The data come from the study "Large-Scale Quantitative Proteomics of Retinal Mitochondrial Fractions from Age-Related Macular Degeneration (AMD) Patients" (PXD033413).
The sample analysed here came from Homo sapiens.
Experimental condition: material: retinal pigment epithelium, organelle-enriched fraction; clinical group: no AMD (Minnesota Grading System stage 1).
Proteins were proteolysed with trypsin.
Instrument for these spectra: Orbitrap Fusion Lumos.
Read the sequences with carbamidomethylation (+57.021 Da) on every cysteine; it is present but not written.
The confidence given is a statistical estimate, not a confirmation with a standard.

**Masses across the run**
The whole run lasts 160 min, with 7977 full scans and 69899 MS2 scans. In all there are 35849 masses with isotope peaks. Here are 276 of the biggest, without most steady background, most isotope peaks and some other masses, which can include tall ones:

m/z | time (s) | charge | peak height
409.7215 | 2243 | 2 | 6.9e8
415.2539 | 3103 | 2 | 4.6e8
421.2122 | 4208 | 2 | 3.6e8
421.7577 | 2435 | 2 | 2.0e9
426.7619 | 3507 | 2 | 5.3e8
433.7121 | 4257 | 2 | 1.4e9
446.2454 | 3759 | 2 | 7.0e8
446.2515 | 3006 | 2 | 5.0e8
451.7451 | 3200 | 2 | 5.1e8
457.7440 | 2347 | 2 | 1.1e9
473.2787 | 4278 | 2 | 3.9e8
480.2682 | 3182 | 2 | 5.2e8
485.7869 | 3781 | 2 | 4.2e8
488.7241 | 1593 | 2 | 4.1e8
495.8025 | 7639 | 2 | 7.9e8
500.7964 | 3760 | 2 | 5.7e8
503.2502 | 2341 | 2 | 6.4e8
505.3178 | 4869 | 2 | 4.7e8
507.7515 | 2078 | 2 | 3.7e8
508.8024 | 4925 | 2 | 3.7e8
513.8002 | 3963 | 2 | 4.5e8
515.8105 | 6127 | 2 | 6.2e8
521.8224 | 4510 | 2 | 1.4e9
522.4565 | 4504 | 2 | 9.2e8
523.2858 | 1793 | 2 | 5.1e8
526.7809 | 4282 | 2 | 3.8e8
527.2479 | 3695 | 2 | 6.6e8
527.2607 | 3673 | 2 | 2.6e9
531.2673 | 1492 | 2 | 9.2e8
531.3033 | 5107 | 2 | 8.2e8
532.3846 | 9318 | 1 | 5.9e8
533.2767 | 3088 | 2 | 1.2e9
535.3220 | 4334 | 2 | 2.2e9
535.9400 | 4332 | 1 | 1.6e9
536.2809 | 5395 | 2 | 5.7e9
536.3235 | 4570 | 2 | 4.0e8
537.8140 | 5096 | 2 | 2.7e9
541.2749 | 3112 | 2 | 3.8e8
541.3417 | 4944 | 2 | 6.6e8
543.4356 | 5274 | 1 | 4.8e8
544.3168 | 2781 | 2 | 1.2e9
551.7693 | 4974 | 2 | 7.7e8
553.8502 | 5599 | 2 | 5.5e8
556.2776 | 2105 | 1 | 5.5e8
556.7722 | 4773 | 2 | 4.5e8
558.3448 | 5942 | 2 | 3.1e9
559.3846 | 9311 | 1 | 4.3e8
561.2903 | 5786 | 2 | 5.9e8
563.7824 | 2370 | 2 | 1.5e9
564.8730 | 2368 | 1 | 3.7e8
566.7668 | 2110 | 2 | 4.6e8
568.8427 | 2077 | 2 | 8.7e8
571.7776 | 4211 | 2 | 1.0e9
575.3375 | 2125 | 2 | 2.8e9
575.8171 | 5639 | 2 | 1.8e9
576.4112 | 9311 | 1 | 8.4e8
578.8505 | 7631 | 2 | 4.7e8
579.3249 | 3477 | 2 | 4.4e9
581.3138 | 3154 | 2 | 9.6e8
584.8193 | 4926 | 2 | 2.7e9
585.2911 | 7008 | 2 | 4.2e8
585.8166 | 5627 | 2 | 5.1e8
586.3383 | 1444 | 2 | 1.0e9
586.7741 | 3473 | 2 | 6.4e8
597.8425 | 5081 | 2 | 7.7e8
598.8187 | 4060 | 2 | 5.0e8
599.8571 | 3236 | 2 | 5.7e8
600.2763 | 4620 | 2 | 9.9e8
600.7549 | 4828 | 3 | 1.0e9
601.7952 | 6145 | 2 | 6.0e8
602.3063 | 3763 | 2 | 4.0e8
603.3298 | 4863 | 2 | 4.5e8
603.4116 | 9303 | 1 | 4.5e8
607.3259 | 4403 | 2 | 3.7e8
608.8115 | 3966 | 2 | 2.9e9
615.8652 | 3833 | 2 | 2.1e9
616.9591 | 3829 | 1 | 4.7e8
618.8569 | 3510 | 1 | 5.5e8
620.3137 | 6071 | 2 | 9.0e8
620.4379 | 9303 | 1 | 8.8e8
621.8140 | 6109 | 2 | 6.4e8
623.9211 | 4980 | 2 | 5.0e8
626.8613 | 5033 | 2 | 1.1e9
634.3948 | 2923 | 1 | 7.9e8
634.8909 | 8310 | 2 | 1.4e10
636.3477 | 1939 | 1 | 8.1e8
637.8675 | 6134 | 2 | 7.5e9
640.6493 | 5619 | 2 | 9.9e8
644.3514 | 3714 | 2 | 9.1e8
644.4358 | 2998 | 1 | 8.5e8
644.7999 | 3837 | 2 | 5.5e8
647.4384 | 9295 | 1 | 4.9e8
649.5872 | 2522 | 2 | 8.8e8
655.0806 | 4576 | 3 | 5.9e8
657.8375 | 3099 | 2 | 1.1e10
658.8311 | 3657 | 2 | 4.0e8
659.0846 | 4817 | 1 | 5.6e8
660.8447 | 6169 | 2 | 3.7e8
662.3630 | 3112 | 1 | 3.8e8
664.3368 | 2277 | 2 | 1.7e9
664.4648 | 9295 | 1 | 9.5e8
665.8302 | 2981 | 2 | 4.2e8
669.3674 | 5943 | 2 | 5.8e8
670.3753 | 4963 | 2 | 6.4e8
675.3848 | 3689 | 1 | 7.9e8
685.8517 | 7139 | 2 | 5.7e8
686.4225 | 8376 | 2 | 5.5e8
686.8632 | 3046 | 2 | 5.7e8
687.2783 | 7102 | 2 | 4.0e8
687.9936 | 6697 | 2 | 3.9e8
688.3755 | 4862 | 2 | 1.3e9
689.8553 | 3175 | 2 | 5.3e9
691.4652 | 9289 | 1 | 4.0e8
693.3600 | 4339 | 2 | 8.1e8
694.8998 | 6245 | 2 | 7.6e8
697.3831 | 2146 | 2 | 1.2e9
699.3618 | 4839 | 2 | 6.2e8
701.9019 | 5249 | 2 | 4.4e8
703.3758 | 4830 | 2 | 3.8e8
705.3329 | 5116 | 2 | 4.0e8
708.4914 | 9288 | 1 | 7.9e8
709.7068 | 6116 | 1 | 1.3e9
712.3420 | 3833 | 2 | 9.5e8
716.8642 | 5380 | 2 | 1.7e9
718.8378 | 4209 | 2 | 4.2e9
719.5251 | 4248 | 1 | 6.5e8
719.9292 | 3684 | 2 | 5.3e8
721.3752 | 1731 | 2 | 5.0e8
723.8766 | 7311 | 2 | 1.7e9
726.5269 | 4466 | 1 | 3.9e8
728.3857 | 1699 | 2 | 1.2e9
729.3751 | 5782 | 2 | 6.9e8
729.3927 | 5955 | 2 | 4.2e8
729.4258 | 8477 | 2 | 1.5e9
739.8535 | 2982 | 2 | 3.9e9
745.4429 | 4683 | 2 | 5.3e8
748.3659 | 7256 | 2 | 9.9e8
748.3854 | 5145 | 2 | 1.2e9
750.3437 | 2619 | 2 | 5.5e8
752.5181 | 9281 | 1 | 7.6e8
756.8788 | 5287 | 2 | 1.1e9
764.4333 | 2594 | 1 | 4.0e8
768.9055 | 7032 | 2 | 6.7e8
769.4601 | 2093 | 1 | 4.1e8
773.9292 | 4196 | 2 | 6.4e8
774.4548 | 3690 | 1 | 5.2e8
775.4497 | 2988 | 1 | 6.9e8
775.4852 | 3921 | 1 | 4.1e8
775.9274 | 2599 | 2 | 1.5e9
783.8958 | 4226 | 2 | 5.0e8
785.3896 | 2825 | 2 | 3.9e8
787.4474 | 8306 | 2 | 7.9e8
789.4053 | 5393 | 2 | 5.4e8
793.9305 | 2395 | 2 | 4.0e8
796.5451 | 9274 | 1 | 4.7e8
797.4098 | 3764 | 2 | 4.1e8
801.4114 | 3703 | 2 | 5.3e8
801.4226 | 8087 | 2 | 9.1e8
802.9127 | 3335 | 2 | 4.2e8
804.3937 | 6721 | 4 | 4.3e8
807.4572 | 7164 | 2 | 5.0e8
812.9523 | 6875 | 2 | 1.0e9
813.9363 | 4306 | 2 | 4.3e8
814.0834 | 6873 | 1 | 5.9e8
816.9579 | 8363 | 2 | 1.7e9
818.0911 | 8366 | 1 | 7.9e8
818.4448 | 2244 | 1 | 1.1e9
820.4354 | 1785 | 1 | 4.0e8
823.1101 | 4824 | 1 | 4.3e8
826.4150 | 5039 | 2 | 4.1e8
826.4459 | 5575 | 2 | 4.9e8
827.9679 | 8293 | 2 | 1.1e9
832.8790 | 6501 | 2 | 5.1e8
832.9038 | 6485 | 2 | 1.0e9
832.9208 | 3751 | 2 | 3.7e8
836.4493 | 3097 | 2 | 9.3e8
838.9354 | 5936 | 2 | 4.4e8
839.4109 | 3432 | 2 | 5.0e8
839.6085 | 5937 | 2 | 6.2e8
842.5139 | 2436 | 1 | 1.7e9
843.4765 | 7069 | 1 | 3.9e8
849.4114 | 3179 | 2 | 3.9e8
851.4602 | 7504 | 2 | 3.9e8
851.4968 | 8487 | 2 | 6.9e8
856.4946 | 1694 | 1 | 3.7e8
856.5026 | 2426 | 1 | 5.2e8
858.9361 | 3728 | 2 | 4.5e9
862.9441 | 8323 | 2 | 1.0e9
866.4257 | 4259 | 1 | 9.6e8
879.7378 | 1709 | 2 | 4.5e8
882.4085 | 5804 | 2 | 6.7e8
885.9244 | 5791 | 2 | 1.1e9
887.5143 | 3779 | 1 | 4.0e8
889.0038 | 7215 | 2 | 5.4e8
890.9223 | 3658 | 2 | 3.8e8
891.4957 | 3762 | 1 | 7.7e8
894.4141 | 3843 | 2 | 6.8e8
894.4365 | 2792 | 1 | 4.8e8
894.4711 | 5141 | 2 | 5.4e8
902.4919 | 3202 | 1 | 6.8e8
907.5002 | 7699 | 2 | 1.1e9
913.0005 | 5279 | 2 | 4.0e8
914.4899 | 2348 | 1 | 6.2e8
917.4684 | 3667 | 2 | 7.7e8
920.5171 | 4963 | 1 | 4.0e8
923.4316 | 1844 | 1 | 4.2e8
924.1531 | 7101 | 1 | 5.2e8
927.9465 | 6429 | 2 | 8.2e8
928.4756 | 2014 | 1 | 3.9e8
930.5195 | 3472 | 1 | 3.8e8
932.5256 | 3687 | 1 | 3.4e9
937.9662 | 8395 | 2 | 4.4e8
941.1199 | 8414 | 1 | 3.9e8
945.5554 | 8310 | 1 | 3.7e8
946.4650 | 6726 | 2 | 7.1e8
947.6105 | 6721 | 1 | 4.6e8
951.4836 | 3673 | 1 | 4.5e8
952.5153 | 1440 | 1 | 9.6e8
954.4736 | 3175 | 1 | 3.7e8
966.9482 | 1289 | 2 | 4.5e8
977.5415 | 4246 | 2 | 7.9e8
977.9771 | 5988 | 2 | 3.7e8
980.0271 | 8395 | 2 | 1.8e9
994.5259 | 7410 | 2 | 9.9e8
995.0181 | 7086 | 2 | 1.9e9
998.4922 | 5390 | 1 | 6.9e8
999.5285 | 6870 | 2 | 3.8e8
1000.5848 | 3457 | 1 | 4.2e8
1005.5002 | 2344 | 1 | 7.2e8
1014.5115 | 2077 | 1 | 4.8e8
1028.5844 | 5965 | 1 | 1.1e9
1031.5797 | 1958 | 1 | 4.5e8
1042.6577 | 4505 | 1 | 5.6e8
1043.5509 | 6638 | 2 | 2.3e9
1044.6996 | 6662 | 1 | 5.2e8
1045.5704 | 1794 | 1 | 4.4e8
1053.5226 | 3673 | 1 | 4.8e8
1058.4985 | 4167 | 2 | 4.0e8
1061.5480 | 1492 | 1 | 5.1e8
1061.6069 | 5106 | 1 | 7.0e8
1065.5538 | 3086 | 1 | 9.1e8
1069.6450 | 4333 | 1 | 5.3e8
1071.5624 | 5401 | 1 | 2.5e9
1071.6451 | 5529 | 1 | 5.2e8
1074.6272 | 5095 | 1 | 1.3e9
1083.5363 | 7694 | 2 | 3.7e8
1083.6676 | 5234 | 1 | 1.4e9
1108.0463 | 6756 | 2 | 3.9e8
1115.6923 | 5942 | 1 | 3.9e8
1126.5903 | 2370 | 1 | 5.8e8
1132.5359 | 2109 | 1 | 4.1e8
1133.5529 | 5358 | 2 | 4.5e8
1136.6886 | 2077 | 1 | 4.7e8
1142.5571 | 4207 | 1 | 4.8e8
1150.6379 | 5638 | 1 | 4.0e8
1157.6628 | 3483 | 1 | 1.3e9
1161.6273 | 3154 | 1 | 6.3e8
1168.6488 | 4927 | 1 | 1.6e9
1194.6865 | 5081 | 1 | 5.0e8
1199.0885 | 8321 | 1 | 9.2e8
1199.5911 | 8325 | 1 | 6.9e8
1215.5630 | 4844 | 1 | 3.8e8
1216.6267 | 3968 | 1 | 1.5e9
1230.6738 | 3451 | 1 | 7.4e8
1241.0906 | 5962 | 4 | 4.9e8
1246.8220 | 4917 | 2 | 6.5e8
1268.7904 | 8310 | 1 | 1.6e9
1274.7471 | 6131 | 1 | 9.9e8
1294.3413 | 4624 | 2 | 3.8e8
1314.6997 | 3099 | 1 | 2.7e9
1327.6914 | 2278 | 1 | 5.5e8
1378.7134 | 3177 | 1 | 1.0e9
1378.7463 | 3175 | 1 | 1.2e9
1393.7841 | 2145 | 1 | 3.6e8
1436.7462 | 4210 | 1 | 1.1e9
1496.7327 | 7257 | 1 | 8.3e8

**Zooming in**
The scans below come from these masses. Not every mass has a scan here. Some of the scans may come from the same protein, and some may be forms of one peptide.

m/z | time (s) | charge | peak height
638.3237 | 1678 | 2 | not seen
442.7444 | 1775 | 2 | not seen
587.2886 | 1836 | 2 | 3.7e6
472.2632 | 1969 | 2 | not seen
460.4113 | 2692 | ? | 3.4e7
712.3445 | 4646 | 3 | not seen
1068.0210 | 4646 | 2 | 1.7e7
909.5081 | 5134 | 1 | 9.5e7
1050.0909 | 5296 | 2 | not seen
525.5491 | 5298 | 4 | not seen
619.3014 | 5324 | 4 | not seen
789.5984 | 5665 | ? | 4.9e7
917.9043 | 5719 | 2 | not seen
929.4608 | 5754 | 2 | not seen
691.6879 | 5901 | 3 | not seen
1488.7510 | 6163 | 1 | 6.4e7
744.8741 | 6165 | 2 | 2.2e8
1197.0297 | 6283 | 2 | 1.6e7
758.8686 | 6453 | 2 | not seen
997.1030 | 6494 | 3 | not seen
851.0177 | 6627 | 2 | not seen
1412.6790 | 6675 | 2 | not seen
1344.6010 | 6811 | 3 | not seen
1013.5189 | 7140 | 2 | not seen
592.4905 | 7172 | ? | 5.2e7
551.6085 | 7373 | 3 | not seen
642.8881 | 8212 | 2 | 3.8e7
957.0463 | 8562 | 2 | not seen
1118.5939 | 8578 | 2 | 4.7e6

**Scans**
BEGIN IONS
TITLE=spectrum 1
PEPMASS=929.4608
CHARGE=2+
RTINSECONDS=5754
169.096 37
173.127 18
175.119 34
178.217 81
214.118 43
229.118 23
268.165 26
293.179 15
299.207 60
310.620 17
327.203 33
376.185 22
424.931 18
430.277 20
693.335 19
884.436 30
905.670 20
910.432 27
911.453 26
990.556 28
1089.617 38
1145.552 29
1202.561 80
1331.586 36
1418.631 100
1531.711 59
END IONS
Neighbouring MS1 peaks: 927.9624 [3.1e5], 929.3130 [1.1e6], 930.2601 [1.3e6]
Best candidate: GVGIISEGNET[+27.9949]VEDIAAR
Confidence: outside chance, 35%
Protein: Sodium/potassium-transporting ATPase subunit alpha-1 (ATP1A1, P05023) (or a close relative), if the peptide is right
Matched peaks: 175.119 y1, 430.277 y4, 1145.552 y10, 1202.561 y11, 1331.586 y12, 1418.631 y13, 1531.711 y14, 214.118 b3, 327.203 b4, 884.436 y8-H2O, 299.207 a4, 229.118 int T[+27.9949]V

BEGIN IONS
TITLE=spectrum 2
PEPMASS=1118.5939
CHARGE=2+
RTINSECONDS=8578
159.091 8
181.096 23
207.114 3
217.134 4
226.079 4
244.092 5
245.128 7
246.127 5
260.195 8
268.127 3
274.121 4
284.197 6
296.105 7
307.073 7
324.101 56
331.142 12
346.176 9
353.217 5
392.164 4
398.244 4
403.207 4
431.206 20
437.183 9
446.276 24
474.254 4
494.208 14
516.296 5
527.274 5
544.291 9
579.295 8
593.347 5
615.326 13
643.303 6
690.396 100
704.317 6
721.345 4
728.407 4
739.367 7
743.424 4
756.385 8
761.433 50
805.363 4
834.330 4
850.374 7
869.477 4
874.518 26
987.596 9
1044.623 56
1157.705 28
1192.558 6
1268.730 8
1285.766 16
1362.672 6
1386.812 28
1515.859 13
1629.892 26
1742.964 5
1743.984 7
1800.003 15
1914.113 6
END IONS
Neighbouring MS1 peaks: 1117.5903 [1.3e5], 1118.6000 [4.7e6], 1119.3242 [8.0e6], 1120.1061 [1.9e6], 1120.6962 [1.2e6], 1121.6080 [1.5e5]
Best candidate: YCIGLNETQLGIIAPFWLK
Confidence: secure, 99%
Protein: Enoyl-CoA delta isomerase 1, mitochondrial (ECI1, P42126)
Matched peaks: 260.195 y2, 446.276 y3, 593.347 y4, 690.396 y5, 761.433 y6, 874.518 y7, 987.596 y8, 1044.623 y9, 1157.705 y10, 1285.766 y11, 1386.812 y12, 1515.859 y13, 1629.892 y14, 1742.964 y15, 1800.003 y16, 324.101 b2, 437.183 b3, 494.208 b4, 850.374 b7, 1192.558 b10, 1362.672 b12, 1268.730 y11-NH3, 296.105 a2, 217.134 int PF-CO, 244.092 int NE, 245.128 int PF, 246.127 int CI-CO, 274.121 int CI, 284.197 int IGL, 331.142 int CIG, 431.206 int PFW, 544.291 int PFWL, 159.091 imm. W

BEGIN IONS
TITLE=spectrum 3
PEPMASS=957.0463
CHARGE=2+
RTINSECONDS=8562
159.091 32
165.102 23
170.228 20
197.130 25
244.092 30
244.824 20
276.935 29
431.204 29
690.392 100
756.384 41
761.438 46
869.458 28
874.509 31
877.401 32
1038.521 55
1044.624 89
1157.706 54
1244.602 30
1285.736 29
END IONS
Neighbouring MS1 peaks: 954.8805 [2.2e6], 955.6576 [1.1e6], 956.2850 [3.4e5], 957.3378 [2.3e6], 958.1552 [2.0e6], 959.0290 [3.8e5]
Relative to scan 2, the neutral mass is about 323.10 Da lighter. The peaks in common include that scan's y5, y6, y7, y9 and y10. Moved by the same mass: scan 2's b10 to 869.458 (b8 here).
Best candidate: IGLNETQLGIIAPFWLK
Confidence: probable, 90%
Protein: Enoyl-CoA delta isomerase 1, mitochondrial (ECI1, P42126)
Matched peaks: 690.392 y5, 761.438 y6, 874.509 y7, 1044.624 y9, 1157.706 y10, 1285.736 y11, 756.384 b7, 869.458 b8, 244.092 int NE, 431.204 int PFW, 159.091 imm. W

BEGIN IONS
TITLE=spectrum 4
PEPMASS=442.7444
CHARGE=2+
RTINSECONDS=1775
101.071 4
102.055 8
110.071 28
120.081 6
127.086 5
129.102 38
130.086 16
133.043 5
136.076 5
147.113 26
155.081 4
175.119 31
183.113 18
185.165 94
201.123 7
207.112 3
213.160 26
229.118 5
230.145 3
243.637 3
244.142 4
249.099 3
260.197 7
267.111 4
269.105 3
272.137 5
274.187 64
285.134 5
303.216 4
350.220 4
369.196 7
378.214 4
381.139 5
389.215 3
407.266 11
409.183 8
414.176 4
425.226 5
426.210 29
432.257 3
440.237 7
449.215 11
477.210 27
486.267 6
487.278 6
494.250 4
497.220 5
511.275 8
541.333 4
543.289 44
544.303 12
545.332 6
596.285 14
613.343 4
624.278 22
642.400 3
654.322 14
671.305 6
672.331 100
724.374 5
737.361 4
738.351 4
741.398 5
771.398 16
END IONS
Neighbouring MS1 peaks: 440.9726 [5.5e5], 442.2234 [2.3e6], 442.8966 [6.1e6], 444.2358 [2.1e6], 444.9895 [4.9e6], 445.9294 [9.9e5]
Best candidate: LVEGPDVR
Confidence: secure, 99%
Protein: Malonyl-CoA decarboxylase, mitochondrial (MLYCD, O95822)
Matched peaks: 175.119 y1, 274.187 y2, 389.215 y3, 486.267 y4, 243.637 y4++, 543.289 y5, 672.331 y6, 771.398 y7, 213.160 b2, 654.322 y6-H2O, 185.165 a2, 127.086 int GP-CO, 155.081 int GP, 201.123 int VE-CO, 229.118 int VE, 102.055 imm. E

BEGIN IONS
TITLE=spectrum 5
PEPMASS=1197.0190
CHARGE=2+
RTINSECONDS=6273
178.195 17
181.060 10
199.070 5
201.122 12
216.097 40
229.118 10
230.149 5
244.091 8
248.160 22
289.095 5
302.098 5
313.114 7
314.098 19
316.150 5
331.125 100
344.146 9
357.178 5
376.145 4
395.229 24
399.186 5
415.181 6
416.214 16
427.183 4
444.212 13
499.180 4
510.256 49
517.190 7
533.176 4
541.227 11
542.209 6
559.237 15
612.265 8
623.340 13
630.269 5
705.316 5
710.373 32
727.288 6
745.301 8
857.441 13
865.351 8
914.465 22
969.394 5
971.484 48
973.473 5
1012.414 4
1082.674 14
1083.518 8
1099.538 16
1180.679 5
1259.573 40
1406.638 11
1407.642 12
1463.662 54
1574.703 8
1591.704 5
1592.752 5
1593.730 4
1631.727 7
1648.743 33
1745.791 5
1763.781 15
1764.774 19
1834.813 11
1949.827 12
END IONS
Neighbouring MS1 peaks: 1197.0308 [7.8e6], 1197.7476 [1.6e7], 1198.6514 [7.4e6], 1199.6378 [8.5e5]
Best candidate: SQDIDADGQGFCQGGFSIDFTK
Confidence: secure, 99%
Protein: Integrin alpha-V (ITGAV, P06756)
Matched peaks: 248.160 y2, 395.229 y3, 510.256 y4, 623.340 y5, 710.373 y6, 857.441 y7, 914.465 y8, 971.484 y9, 1099.538 y10, 1259.573 y11, 1406.638 y12, 1463.662 y13, 1591.704 y14, 1648.743 y15, 1763.781 y16, 1834.813 y17, 1949.827 y18, 216.097 b2, 331.125 b3, 444.212 b4, 559.237 b5, 630.269 b6, 745.301 b7, 230.149 y2-H2O, 1574.703 y14-NH3, 1631.727 y15-NH3, 199.070 b2-NH3, 313.114 b3-H2O, 314.098 b3-NH3, 427.183 b4-NH3, 541.227 b5-H2O, 542.209 b5-NH3, 612.265 b6-H2O, 727.288 b7-H2O, 969.394 b10-H2O, 416.214 a4, 201.122 int SI, 229.118 int DI, 244.091 int QD, 289.095 int CQ, 302.098 int DAD, 316.150 int SID, 344.146 int DID, 357.178 int QDI, 415.181 int DIDA, 1407.642 y12 isotope, 1764.774 y16 isotope

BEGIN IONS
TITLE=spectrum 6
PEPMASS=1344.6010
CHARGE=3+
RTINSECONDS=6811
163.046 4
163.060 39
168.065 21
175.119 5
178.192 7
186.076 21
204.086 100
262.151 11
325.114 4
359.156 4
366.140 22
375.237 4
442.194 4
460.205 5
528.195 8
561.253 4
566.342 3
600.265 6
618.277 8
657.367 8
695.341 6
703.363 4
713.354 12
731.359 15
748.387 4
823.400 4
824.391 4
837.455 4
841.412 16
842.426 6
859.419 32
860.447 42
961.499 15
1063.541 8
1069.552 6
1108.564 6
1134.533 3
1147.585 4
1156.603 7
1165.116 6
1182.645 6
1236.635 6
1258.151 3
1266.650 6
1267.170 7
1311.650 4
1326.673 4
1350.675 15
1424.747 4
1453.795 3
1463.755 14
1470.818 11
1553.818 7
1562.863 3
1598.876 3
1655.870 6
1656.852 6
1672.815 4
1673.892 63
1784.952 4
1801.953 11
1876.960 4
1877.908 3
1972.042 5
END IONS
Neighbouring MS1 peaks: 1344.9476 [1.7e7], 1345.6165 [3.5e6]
Best candidate: TAADTTGLQPILNQFTPAN[+1702.5813]ISR
Confidence: probable, 90%
Protein: Integrin alpha-V (ITGAV, P06756)
Matched peaks: 175.119 y1, 262.151 y2, 375.237 y3, 657.367 y6, 1147.585 y10, 1470.818 y13, 1598.876 y14, 359.156 b4, 460.205 b5, 561.253 b6, 618.277 b7, 731.359 b8, 859.419 b9, 1069.552 b11, 1182.645 b12, 1424.747 b14, 1453.795 y13-NH3, 442.194 b5-H2O, 600.265 b7-H2O, 713.354 b8-H2O, 841.412 b9-H2O, 1553.818 b15-H2O, 703.363 a8, 168.065 ox HexNAc-2H2O, 186.076 ox HexNAc-H2O, 204.086 ox HexNAc, 366.140 ox HexHexNAc, 528.195 ox Hex2HexNAc, 1165.116 Y0++, 1266.650 Y1++

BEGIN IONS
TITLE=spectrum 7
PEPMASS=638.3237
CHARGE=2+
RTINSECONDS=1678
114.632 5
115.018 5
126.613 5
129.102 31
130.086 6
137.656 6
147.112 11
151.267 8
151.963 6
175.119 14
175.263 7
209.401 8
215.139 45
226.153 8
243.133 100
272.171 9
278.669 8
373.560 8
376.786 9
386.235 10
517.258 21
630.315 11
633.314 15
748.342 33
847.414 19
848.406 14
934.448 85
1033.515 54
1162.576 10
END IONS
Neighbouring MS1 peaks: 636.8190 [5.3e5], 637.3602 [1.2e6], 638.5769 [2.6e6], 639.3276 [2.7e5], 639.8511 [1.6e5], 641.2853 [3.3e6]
Best candidate: LEVSVDS[+27.9949]DQKK
Confidence: probable, 85%
Protein: Integrin alpha-V (ITGAV, P06756)
Matched peaks: 147.112 y1, 633.314 y5, 748.342 y6, 847.414 y7, 934.448 y8, 1033.515 y9, 517.258 y9++, 1162.576 y10, 243.133 b2, 129.102 y1-H2O, 130.086 y1-NH3, 386.235 y3-NH3, 215.139 a2

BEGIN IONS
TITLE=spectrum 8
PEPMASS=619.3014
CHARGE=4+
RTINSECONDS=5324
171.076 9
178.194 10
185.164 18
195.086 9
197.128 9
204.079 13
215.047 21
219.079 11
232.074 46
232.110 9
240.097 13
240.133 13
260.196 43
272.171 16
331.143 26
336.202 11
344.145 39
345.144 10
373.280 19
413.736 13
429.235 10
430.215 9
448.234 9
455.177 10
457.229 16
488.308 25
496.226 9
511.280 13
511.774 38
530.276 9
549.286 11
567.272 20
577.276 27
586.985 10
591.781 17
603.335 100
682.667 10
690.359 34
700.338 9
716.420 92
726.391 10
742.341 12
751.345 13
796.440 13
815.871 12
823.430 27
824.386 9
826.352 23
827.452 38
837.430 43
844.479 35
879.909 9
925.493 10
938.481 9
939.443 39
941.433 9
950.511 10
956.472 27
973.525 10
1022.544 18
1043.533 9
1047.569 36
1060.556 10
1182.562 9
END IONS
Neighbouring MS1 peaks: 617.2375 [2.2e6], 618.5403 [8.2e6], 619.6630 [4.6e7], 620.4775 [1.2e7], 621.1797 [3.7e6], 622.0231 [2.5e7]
Best candidate: ACVVHGSDLKDMTSEQLDDILK
Confidence: secure, 99%
Protein: Sodium/potassium-transporting ATPase subunit alpha-1 (ATP1A1, P05023)
Matched peaks: 260.196 y2, 373.280 y3, 488.308 y4, 603.335 y5, 716.420 y6, 844.479 y7, 973.525 y8, 1060.556 y9, 232.074 b2, 331.143 b3, 430.215 b4, 567.272 b5, 826.352 b8, 939.443 b9, 1182.562 b11, 591.781 b11++, 751.345 b14++, 815.871 b15++, 879.909 b16++, 827.452 y7-NH3, 413.736 y7-H2O++, 1043.533 y9-NH3, 742.341 b14-H2O++, 204.079 a2, 195.086 int HG, 336.202 int VVH, 344.145 int LDD, 345.144 int SEQ, 457.229 int LDDI
Probable second peptide in the scan: VLGHFEKPLFLELCR/3 at m/z 620.01, with 448.234 y3, 577.276 y4, 690.359 y5, 837.430 y6, 950.511 y7, 1047.569 y8

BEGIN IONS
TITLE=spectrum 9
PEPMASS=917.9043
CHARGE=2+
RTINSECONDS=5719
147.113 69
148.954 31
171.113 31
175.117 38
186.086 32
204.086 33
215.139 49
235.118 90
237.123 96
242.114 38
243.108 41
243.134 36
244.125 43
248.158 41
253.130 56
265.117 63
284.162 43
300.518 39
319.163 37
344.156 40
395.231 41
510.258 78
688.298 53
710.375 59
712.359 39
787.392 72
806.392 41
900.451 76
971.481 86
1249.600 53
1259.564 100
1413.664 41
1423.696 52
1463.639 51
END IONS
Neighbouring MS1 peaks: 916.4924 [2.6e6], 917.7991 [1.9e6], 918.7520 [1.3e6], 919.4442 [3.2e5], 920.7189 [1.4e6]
Against scan 5, this peptide measures about 558.23 Da lighter. Shared peaks include scan 5's y2, y3, y4, y6, y9, y11 and y13.
Best candidate: ADGQGFCQGGFSIDFTK
Confidence: secure, 99%
Protein: Integrin alpha-V (ITGAV, P06756)
Matched peaks: 147.113 y1, 248.158 y2, 395.231 y3, 510.258 y4, 710.375 y6, 971.481 y9, 1259.564 y11, 1463.639 y13, 243.108 int GQG

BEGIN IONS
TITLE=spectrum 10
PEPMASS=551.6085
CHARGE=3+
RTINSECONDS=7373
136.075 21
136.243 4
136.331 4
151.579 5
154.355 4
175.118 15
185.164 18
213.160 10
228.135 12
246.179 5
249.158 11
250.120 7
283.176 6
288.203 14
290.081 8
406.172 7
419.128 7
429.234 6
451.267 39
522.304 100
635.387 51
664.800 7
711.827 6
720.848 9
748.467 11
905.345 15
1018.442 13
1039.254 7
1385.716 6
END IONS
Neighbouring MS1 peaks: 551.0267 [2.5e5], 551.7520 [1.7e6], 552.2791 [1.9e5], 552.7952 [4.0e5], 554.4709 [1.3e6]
Best candidate: GGLMQCEELIAYLR
Confidence: secure, 99%
Protein: Integrin alpha-V (ITGAV, P06756)
Matched peaks: 175.118 y1, 288.203 y2, 451.267 y3, 522.304 y4, 635.387 y5, 748.467 y6, 228.135 b3, 905.345 b8, 1018.442 b9, 290.081 int CE, 136.075 imm. Y

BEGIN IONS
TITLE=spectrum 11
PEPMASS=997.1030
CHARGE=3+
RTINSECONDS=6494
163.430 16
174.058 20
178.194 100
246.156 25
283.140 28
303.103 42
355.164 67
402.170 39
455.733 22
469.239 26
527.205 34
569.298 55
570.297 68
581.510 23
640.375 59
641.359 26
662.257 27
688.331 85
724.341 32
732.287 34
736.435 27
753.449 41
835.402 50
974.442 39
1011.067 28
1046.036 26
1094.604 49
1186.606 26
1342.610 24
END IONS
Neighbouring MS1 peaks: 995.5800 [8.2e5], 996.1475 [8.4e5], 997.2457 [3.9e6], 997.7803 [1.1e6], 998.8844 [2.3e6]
Best candidate: [+42.0106]-MEVGGDTAAPAPGGAEDLEDTQFPSEEAR
Confidence: probable, 90%
Protein: Vacuolar fusion protein MON1 homolog B (MON1B, Q7L1V2)
Matched peaks: 246.156 y2, 688.331 y6, 835.402 y7, 974.442 y18++, 174.058 b1, 303.103 b2, 402.170 b3, 732.287 b7, 283.140 int APGG

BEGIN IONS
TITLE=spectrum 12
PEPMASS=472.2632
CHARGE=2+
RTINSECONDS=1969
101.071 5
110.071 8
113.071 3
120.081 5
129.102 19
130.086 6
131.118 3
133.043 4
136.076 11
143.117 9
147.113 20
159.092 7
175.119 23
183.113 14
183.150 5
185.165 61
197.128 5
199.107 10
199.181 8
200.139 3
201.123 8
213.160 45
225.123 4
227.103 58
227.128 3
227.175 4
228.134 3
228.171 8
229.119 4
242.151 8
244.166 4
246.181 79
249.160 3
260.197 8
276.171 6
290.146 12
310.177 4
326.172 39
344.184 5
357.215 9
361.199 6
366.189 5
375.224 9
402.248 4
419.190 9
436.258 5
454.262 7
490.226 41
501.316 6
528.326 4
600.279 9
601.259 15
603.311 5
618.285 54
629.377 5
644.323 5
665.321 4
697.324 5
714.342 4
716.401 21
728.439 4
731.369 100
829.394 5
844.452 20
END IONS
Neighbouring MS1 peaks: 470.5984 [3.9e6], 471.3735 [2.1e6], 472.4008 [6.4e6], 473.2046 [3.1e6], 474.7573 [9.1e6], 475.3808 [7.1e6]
Best candidate: VLLQAEDR
Confidence: secure, 98%
Protein: Malonyl-CoA decarboxylase, mitochondrial (MLYCD, O95822) (or a close relative)
Matched peaks: 175.119 y1, 290.146 y2, 419.190 y3, 490.226 y4, 618.285 y5, 731.369 y6, 366.189 y6++, 844.452 y7, 213.160 b2, 600.279 y5-H2O, 601.259 y5-NH3, 714.342 y6-NH3, 185.165 a2, 199.181 int LL-CO, 227.175 int LL, 242.151 int LQ, 101.071 imm. Q

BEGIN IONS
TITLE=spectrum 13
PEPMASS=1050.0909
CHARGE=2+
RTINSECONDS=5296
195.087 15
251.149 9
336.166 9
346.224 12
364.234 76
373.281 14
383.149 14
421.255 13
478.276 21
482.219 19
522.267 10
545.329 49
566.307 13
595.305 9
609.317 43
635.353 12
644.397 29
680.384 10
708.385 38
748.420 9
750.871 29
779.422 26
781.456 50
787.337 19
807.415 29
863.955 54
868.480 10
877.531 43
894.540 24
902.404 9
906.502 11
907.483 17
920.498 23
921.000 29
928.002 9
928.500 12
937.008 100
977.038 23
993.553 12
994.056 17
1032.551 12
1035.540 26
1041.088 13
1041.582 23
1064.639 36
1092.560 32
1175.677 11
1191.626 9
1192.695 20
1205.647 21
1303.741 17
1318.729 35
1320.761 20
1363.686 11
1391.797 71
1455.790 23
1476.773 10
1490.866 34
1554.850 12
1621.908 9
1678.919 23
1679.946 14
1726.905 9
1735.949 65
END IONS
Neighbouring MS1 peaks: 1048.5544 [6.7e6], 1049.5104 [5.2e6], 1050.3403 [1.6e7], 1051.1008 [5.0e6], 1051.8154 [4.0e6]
Best candidate: ILHGGMVAQQGLLHVGDIIK
Confidence: secure, 99%
Protein: MAGUK p55 subfamily member 2 (MPP2, Q14168)
Matched peaks: 373.281 y3, 545.329 y5, 644.397 y6, 781.456 y7, 894.540 y8, 1064.639 y10, 1192.695 y11, 1320.761 y12, 1391.797 y13, 1490.866 y14, 1621.908 y15, 1678.919 y16, 1735.949 y17, 868.480 y17++, 937.008 y18++, 993.553 y19++, 364.234 b3, 421.255 b4, 478.276 b5, 609.317 b6, 708.385 b7, 779.422 b8, 907.483 b9, 1035.540 b10, 1092.560 b11, 1205.647 b12, 1318.729 b13, 1455.790 b14, 1554.850 b15, 1726.905 b17, 863.955 b17++, 920.498 b18++, 977.038 b19++, 1175.677 y11-NH3, 1303.741 y12-NH3, 928.002 y18-H2O++, 928.500 y18-NH3++, 346.224 b3-H2O, 1041.088 p-H2O++, 1041.582 p-NH3++, 195.087 int HG, 251.149 int LH, 383.149 int HGGM, 921.000 b18++ isotope, 994.056 y19++ isotope

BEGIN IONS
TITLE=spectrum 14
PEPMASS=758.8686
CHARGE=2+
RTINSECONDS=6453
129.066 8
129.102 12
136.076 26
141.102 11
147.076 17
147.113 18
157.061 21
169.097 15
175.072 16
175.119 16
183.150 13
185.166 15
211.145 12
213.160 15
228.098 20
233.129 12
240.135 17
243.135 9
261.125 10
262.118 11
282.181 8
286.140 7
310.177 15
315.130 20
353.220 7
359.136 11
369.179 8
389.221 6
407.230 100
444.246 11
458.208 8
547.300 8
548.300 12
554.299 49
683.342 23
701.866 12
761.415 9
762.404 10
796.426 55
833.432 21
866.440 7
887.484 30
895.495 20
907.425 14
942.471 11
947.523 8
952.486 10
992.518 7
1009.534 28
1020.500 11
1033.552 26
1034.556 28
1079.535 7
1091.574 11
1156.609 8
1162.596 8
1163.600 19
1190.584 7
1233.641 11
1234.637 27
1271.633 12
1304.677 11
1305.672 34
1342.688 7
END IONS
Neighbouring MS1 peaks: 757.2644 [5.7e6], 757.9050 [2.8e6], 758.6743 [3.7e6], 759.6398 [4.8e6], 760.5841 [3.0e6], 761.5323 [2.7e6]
Best candidate: SSAS[+27.9949]FNVIEFPYK
Confidence: probable, 90%
Protein: Integrin alpha-V (ITGAV, P06756)
Matched peaks: 147.113 y1, 310.177 y2, 407.230 y3, 554.299 y4, 683.342 y5, 796.426 y6, 895.495 y7, 1009.534 y8, 1156.609 y9, 1271.633 y10, 175.072 b2, 129.102 y1-H2O, 389.221 y3-H2O, 992.518 y8-NH3, 157.061 b2-H2O, 228.098 b3-H2O, 147.076 a2, 185.166 int VI-CO, 213.160 int VI, 233.129 int PY-CO, 243.135 int IE, 261.125 int PY, 262.118 int FN, 136.076 imm. Y

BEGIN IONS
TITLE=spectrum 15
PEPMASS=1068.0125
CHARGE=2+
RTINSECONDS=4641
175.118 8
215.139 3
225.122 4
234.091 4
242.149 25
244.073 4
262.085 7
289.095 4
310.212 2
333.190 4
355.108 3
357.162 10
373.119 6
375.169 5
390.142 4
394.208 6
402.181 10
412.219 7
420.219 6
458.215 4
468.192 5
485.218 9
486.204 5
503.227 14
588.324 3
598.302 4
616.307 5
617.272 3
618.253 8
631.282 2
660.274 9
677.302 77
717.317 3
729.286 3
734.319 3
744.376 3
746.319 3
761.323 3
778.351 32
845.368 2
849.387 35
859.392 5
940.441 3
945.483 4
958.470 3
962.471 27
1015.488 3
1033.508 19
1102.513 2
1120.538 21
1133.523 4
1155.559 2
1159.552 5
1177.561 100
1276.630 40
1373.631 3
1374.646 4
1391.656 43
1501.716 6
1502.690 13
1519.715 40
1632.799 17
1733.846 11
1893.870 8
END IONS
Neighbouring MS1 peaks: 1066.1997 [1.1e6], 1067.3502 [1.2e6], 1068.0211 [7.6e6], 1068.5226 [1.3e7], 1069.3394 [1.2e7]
Best candidate: IQCTLQDVGSALATPCSSAR
Confidence: secure, 99%
Protein: Corrinoid adenosyltransferase MMAB (MMAB, Q96EY8)
Matched peaks: 175.118 y1, 333.190 y3, 420.219 y4, 677.302 y6, 778.351 y7, 849.387 y8, 962.471 y9, 1033.508 y10, 1120.538 y11, 1177.561 y12, 1276.630 y13, 1391.656 y14, 1519.715 y15, 1632.799 y16, 1733.846 y17, 1893.870 y18, 242.149 b2, 402.181 b3, 503.227 b4, 616.307 b5, 744.376 b6, 859.392 b7, 958.470 b8, 1015.488 b9, 1102.513 b10, 660.274 y6-NH3, 761.323 y7-NH3, 1159.552 y12-H2O, 1501.716 y15-H2O, 1502.690 y15-NH3, 225.122 b2-NH3, 485.218 b4-H2O, 486.204 b4-NH3, 598.302 b5-H2O, 215.139 int TL, 234.091 int CT-CO, 244.073 int CT-H2O, 262.085 int CT, 289.095 int QC, 375.169 int CTL, 390.142 int QCT

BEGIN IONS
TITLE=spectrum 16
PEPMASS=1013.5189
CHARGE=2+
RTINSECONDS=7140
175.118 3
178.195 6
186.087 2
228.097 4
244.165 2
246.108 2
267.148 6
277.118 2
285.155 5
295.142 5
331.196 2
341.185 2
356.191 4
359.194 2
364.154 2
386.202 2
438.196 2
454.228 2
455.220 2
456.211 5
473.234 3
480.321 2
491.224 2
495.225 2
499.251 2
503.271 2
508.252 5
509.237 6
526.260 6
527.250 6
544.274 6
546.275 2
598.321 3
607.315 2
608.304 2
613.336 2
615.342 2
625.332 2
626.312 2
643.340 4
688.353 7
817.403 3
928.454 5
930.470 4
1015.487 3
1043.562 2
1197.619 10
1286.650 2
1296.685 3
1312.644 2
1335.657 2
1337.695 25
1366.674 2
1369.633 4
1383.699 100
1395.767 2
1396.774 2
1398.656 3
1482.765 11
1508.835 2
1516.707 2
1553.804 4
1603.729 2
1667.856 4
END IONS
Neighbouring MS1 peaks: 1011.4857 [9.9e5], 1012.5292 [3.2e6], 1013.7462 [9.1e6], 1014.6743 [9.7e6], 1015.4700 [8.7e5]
Best candidate: STGLNAVPS[+27.9949]QILEGQWAAR
Confidence: probable, 85%
Protein: Integrin alpha-V (ITGAV, P06756)
Matched peaks: 175.118 y1, 503.271 y4, 688.353 y6, 817.403 y7, 930.470 y8, 1043.562 y9, 1286.650 y11, 1383.699 y12, 1482.765 y13, 1553.804 y14, 1667.856 y15, 246.108 b3, 359.194 b4, 473.234 b5, 544.274 b6, 643.340 b7, 1366.674 y12-NH3, 228.097 b3-H2O, 341.185 b4-H2O, 455.220 b5-H2O, 456.211 b5-NH3, 526.260 b6-H2O, 527.250 b6-NH3, 625.332 b7-H2O, 626.312 b7-NH3, 331.196 a4, 615.342 a7, 186.087 int NA, 285.155 int GLN, 356.191 int GLNA, 386.202 int TGLN, 454.228 int PS[+27.9949]QI

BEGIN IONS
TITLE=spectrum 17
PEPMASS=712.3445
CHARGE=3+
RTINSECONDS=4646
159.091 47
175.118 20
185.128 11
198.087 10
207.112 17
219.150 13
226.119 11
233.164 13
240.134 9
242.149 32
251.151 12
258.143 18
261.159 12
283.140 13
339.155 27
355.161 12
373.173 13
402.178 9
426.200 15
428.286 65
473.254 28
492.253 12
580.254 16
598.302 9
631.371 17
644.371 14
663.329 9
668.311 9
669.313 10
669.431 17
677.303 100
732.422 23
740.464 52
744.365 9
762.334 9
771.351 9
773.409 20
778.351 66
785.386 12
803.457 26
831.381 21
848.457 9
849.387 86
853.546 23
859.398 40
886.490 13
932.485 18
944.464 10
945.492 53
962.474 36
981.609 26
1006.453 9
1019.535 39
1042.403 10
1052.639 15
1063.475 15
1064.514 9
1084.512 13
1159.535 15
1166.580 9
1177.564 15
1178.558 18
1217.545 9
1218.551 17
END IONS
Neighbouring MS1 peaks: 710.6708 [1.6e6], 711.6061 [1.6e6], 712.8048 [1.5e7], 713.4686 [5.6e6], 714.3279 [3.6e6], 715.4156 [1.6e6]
The same neutral mass as scan 15, at another charge and at about the same time. Shared peaks include that scan's b6, b7, y1, y6, y7, y8, y9 and y12.
Best candidate: IQCTLQDVGSALATPCSSAR
Confidence: secure, 99%
Protein: Corrinoid adenosyltransferase MMAB (MMAB, Q96EY8)
Matched peaks: 175.118 y1, 580.254 y5, 677.303 y6, 339.155 y6++, 778.351 y7, 849.387 y8, 962.474 y9, 1177.564 y12, 242.149 b2, 402.178 b3, 744.365 b6, 859.398 b7, 831.381 y8-H2O, 944.464 y9-H2O, 598.302 b5-H2O, 1084.512 b10-H2O, 1178.558 y12 isotope
Probable second peptide in the scan: GDVTAQIALQPALK/2 at m/z 712.91, with 373.173 b4, 428.286 y4, 669.431 y6, 740.464 y7, 853.546 y8, 981.609 y9, 1052.639 y10

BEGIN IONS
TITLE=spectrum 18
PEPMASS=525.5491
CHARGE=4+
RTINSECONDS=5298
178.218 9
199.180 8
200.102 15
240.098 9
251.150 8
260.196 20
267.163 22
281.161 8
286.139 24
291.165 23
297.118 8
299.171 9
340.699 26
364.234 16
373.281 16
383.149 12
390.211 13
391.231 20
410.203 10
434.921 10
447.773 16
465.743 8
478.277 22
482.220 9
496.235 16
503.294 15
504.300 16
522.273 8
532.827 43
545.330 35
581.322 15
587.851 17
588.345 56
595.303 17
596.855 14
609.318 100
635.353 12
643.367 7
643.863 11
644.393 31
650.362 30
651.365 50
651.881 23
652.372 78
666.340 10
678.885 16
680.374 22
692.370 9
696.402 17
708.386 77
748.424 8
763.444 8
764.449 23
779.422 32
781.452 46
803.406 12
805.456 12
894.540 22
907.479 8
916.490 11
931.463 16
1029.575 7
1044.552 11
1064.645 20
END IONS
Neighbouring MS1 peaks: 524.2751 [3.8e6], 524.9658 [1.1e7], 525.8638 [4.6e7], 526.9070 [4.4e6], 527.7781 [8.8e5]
The same neutral mass as scan 13, at another charge and at about the same time. Recurring here: that scan's b8, b9, y3, y5, y6, y7, y8 and y10.
Best candidate: ILHGGMVAQQGLLHVGDIIK
Confidence: secure, 99%
Protein: MAGUK p55 subfamily member 2 (MPP2, Q14168)
Matched peaks: 260.196 y2, 373.281 y3, 545.330 y5, 644.393 y6, 781.452 y7, 391.231 y7++, 894.540 y8, 447.773 y8++, 1064.645 y10, 532.827 y10++, 596.855 y11++, 696.402 y13++, 364.234 b3, 478.277 b5, 609.318 b6, 708.386 b7, 779.422 b8, 390.211 b8++, 907.479 b9, 763.444 y7-H2O, 587.851 y11-H2O++, 588.345 y11-NH3++, 651.881 y12-H2O++, 652.372 y12-NH3++, 199.180 a2, 581.322 a6, 200.102 int AQ, 251.150 int LH, 286.139 int GDI, 299.171 int VAQ, 383.149 int HGGM

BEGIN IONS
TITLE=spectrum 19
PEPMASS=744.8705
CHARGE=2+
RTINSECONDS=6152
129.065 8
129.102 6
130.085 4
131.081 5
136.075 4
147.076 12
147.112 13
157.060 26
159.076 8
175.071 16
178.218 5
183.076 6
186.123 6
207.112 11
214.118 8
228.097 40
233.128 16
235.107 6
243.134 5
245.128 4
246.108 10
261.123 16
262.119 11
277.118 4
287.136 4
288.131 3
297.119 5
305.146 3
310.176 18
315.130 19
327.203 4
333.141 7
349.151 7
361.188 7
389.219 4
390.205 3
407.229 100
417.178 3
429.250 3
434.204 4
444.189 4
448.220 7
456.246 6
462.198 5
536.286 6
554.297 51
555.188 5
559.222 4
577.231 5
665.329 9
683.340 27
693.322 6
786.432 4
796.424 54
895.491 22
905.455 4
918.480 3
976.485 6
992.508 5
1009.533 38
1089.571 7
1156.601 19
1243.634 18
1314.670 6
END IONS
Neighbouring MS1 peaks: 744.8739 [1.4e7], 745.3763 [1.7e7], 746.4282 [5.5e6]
Against scan 14, the neutral mass is about 28.00 Da lighter. Shared peaks include scan 14's y2, y3, y4, y5, y6, y7, y8 and y9. Moved by the same mass: that scan's y10 to 1243.634.
Best candidate: SSASFNVIEFPYK
Confidence: secure, 99%
Protein: Integrin alpha-V (ITGAV, P06756)
Matched peaks: 147.112 y1, 310.176 y2, 407.229 y3, 554.297 y4, 683.340 y5, 796.424 y6, 895.491 y7, 1009.533 y8, 1156.601 y9, 1243.634 y10, 1314.670 y11, 175.071 b2, 246.108 b3, 333.141 b4, 693.322 b7, 129.102 y1-H2O, 130.085 y1-NH3, 389.219 y3-H2O, 390.205 y3-NH3, 536.286 y4-H2O, 665.329 y5-H2O, 992.508 y8-NH3, 157.060 b2-H2O, 228.097 b3-H2O, 315.130 b4-H2O, 462.198 b5-H2O, 147.076 a2, 305.146 a4, 131.081 int SA-CO, 159.076 int SA, 186.123 int NV-CO, 207.112 int SF-CO, 214.118 int NV, 233.128 int PY-CO, 235.107 int SF, 243.134 int IE, 245.128 int FP, 261.123 int PY, 262.119 int FN, 277.118 int EF, 327.203 int NVI, 349.151 int SFN, 361.188 int FNV, 448.220 int SFNV, 456.246 int NVIE, 136.075 imm. Y

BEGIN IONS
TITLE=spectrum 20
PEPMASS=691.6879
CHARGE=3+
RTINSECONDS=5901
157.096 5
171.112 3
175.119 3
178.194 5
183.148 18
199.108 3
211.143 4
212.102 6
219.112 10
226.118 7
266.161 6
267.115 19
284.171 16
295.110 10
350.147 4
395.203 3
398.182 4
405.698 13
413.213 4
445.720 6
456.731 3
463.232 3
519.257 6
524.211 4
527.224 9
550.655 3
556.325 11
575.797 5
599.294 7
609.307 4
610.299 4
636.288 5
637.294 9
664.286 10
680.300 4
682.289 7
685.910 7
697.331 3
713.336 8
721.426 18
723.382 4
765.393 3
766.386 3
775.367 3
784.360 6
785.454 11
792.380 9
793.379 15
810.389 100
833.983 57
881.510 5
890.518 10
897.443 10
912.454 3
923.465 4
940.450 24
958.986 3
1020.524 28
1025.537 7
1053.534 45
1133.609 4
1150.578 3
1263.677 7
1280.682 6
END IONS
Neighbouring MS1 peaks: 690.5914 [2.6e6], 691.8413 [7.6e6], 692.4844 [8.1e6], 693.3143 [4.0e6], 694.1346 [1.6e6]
Best candidate: none found

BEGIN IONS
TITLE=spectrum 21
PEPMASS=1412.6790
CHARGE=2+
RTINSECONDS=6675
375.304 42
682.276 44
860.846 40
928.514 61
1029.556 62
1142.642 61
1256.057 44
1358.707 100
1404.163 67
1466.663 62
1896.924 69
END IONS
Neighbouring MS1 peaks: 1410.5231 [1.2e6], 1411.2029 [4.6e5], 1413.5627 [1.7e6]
Best candidate: NELFTDSECKEISEITGGPINETLK
Confidence: uncertain, 60%
Protein: Malonyl-CoA decarboxylase, mitochondrial (MLYCD, O95822), if the peptide is right
Matched peaks: 928.514 y9, 1029.556 y10, 1142.642 y11, 1358.707 y13, 1466.663 b12, 1404.163 p-NH3++

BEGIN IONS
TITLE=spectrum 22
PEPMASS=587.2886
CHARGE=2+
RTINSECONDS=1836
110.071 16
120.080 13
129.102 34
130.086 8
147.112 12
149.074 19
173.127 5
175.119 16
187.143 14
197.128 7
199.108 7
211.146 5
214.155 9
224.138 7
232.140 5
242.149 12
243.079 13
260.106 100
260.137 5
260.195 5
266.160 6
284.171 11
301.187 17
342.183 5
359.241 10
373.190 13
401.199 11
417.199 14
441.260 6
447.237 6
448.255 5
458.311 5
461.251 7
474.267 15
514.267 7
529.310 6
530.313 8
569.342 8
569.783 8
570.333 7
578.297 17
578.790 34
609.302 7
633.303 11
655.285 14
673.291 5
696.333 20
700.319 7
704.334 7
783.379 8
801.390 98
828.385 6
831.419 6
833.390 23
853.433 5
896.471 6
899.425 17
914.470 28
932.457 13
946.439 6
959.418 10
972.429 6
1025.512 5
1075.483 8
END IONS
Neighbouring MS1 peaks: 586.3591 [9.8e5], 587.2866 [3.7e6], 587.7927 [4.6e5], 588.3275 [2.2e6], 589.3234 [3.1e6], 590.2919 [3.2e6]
Best candidate: MQLPAGEYHK
Confidence: secure, 99%
Protein: Vitamin K-dependent gamma-carboxylase (GGCX, P38435)
Matched peaks: 147.112 y1, 284.171 y2, 447.237 y3, 633.303 y5, 704.334 y6, 801.390 y7, 401.199 y7++, 914.470 y8, 260.106 b2, 373.190 b3, 129.102 y1-H2O, 130.086 y1-NH3, 266.160 y2-H2O, 783.379 y7-H2O, 896.471 y8-H2O, 1025.512 y9-NH3, 243.079 b2-NH3, 211.146 int LP, 214.155 int QL-CO, 242.149 int QL, 655.285 int PAGEYH, 110.071 imm. H

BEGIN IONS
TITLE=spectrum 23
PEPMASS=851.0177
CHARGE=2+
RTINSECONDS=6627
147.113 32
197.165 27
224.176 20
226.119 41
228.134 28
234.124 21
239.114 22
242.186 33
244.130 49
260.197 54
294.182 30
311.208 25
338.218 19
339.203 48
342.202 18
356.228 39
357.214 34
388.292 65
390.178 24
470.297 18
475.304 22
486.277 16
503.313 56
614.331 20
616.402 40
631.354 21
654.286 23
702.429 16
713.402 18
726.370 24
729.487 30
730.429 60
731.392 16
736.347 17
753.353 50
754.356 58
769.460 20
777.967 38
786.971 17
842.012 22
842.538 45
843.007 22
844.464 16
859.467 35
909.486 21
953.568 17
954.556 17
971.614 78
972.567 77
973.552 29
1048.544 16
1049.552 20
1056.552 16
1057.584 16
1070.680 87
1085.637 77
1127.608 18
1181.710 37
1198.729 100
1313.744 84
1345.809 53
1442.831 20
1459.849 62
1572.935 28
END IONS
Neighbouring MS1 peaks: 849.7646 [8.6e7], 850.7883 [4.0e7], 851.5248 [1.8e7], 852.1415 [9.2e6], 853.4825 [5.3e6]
Best candidate: KLNFQVELLLDKLK
Confidence: secure, 99%
Protein: Integrin alpha-V (ITGAV, P06756)
Matched peaks: 147.113 y1, 260.197 y2, 388.292 y3, 616.402 y5, 729.487 y6, 971.614 y8, 1070.680 y9, 1345.809 y11, 1459.849 y12, 1572.935 y13, 786.971 y13++, 242.186 b2, 356.228 b3, 631.354 b5, 730.429 b6, 859.467 b7, 1085.637 b9, 1198.729 b10, 1313.744 b11, 777.967 b13++, 1442.831 y12-NH3, 224.176 b2-H2O, 338.218 b3-H2O, 339.203 b3-NH3, 614.331 b5-NH3, 713.402 b6-NH3, 702.429 a6, 842.012 p-H2O++, 228.134 int LN, 244.130 int DK, 342.202 int VEL, 357.214 int LDK, 390.178 int NFQ, 470.297 int LLDK

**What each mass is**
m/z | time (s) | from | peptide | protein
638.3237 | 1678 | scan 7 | LEVSVDS[+27.9949]DQKK | ITGAV
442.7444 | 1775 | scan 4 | LVEGPDVR | MLYCD
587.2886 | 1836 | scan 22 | MQLPAGEYHK | GGCX
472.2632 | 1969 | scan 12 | VLLQAEDR | MLYCD (or a close relative)
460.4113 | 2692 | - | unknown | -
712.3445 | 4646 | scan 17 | IQCTLQDVGSALATPCSSAR | MMAB
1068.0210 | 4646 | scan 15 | IQCTLQDVGSALATPCSSAR | MMAB
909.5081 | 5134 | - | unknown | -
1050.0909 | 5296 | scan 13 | ILHGGMVAQQGLLHVGDIIK | MPP2
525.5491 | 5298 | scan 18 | ILHGGMVAQQGLLHVGDIIK | MPP2
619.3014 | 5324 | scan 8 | ACVVHGSDLKDMTSEQLDDILK | ATP1A1
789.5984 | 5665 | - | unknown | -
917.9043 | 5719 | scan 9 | ADGQGFCQGGFSIDFTK | ITGAV
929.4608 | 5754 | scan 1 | GVGIISEGNET[+27.9949]VEDIAAR (only a guess) | ATP1A1 (or a close relative), if the peptide is right
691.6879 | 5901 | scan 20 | unknown | -
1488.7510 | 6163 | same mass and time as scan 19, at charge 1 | SSASFNVIEFPYK | ITGAV
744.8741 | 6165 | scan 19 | SSASFNVIEFPYK | ITGAV
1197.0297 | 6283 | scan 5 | SQDIDADGQGFCQGGFSIDFTK | ITGAV
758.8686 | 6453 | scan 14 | SSAS[+27.9949]FNVIEFPYK | ITGAV
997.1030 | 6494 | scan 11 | [+42.0106]-MEVGGDTAAPAPGGAEDLEDTQFPSEEAR | MON1B
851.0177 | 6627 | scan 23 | KLNFQVELLLDKLK | ITGAV
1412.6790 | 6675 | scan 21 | NELFTDSECKEISEITGGPINETLK (uncertain) | MLYCD, if the peptide is right
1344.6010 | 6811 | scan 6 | TAADTTGLQPILNQFTPAN[+1702.5813]ISR | ITGAV
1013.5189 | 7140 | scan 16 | STGLNAVPS[+27.9949]QILEGQWAAR | ITGAV
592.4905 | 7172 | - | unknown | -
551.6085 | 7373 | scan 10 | GGLMQCEELIAYLR | ITGAV
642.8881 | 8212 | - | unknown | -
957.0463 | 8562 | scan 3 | IGLNETQLGIIAPFWLK | ECI1
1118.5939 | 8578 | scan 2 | YCIGLNETQLGIIAPFWLK | ECI1

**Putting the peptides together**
- Scans 2 and 3: 2 peptides of Enoyl-CoA delta isomerase 1, mitochondrial (ECI1, P42126). These scans cover residues 172-190 of its 302 residues.
- Scans 4 and 12: 2 peptides of Malonyl-CoA decarboxylase, mitochondrial (MLYCD, O95822). These scans cover residues 121-128 and 169-176 of its 493 residues. 1 of the peptides could also come from a close relative. Scan 21 may belong here too.
- Scans 5, 6, 7, 9, 10, 14, 16, 19 and 23: 8 peptides of Integrin alpha-V (ITGAV, P06756). These scans cover residues 174-195, 410-428, 520-533, 560-573, 597-618, 636-646 and 952-964 of its 1048 residues.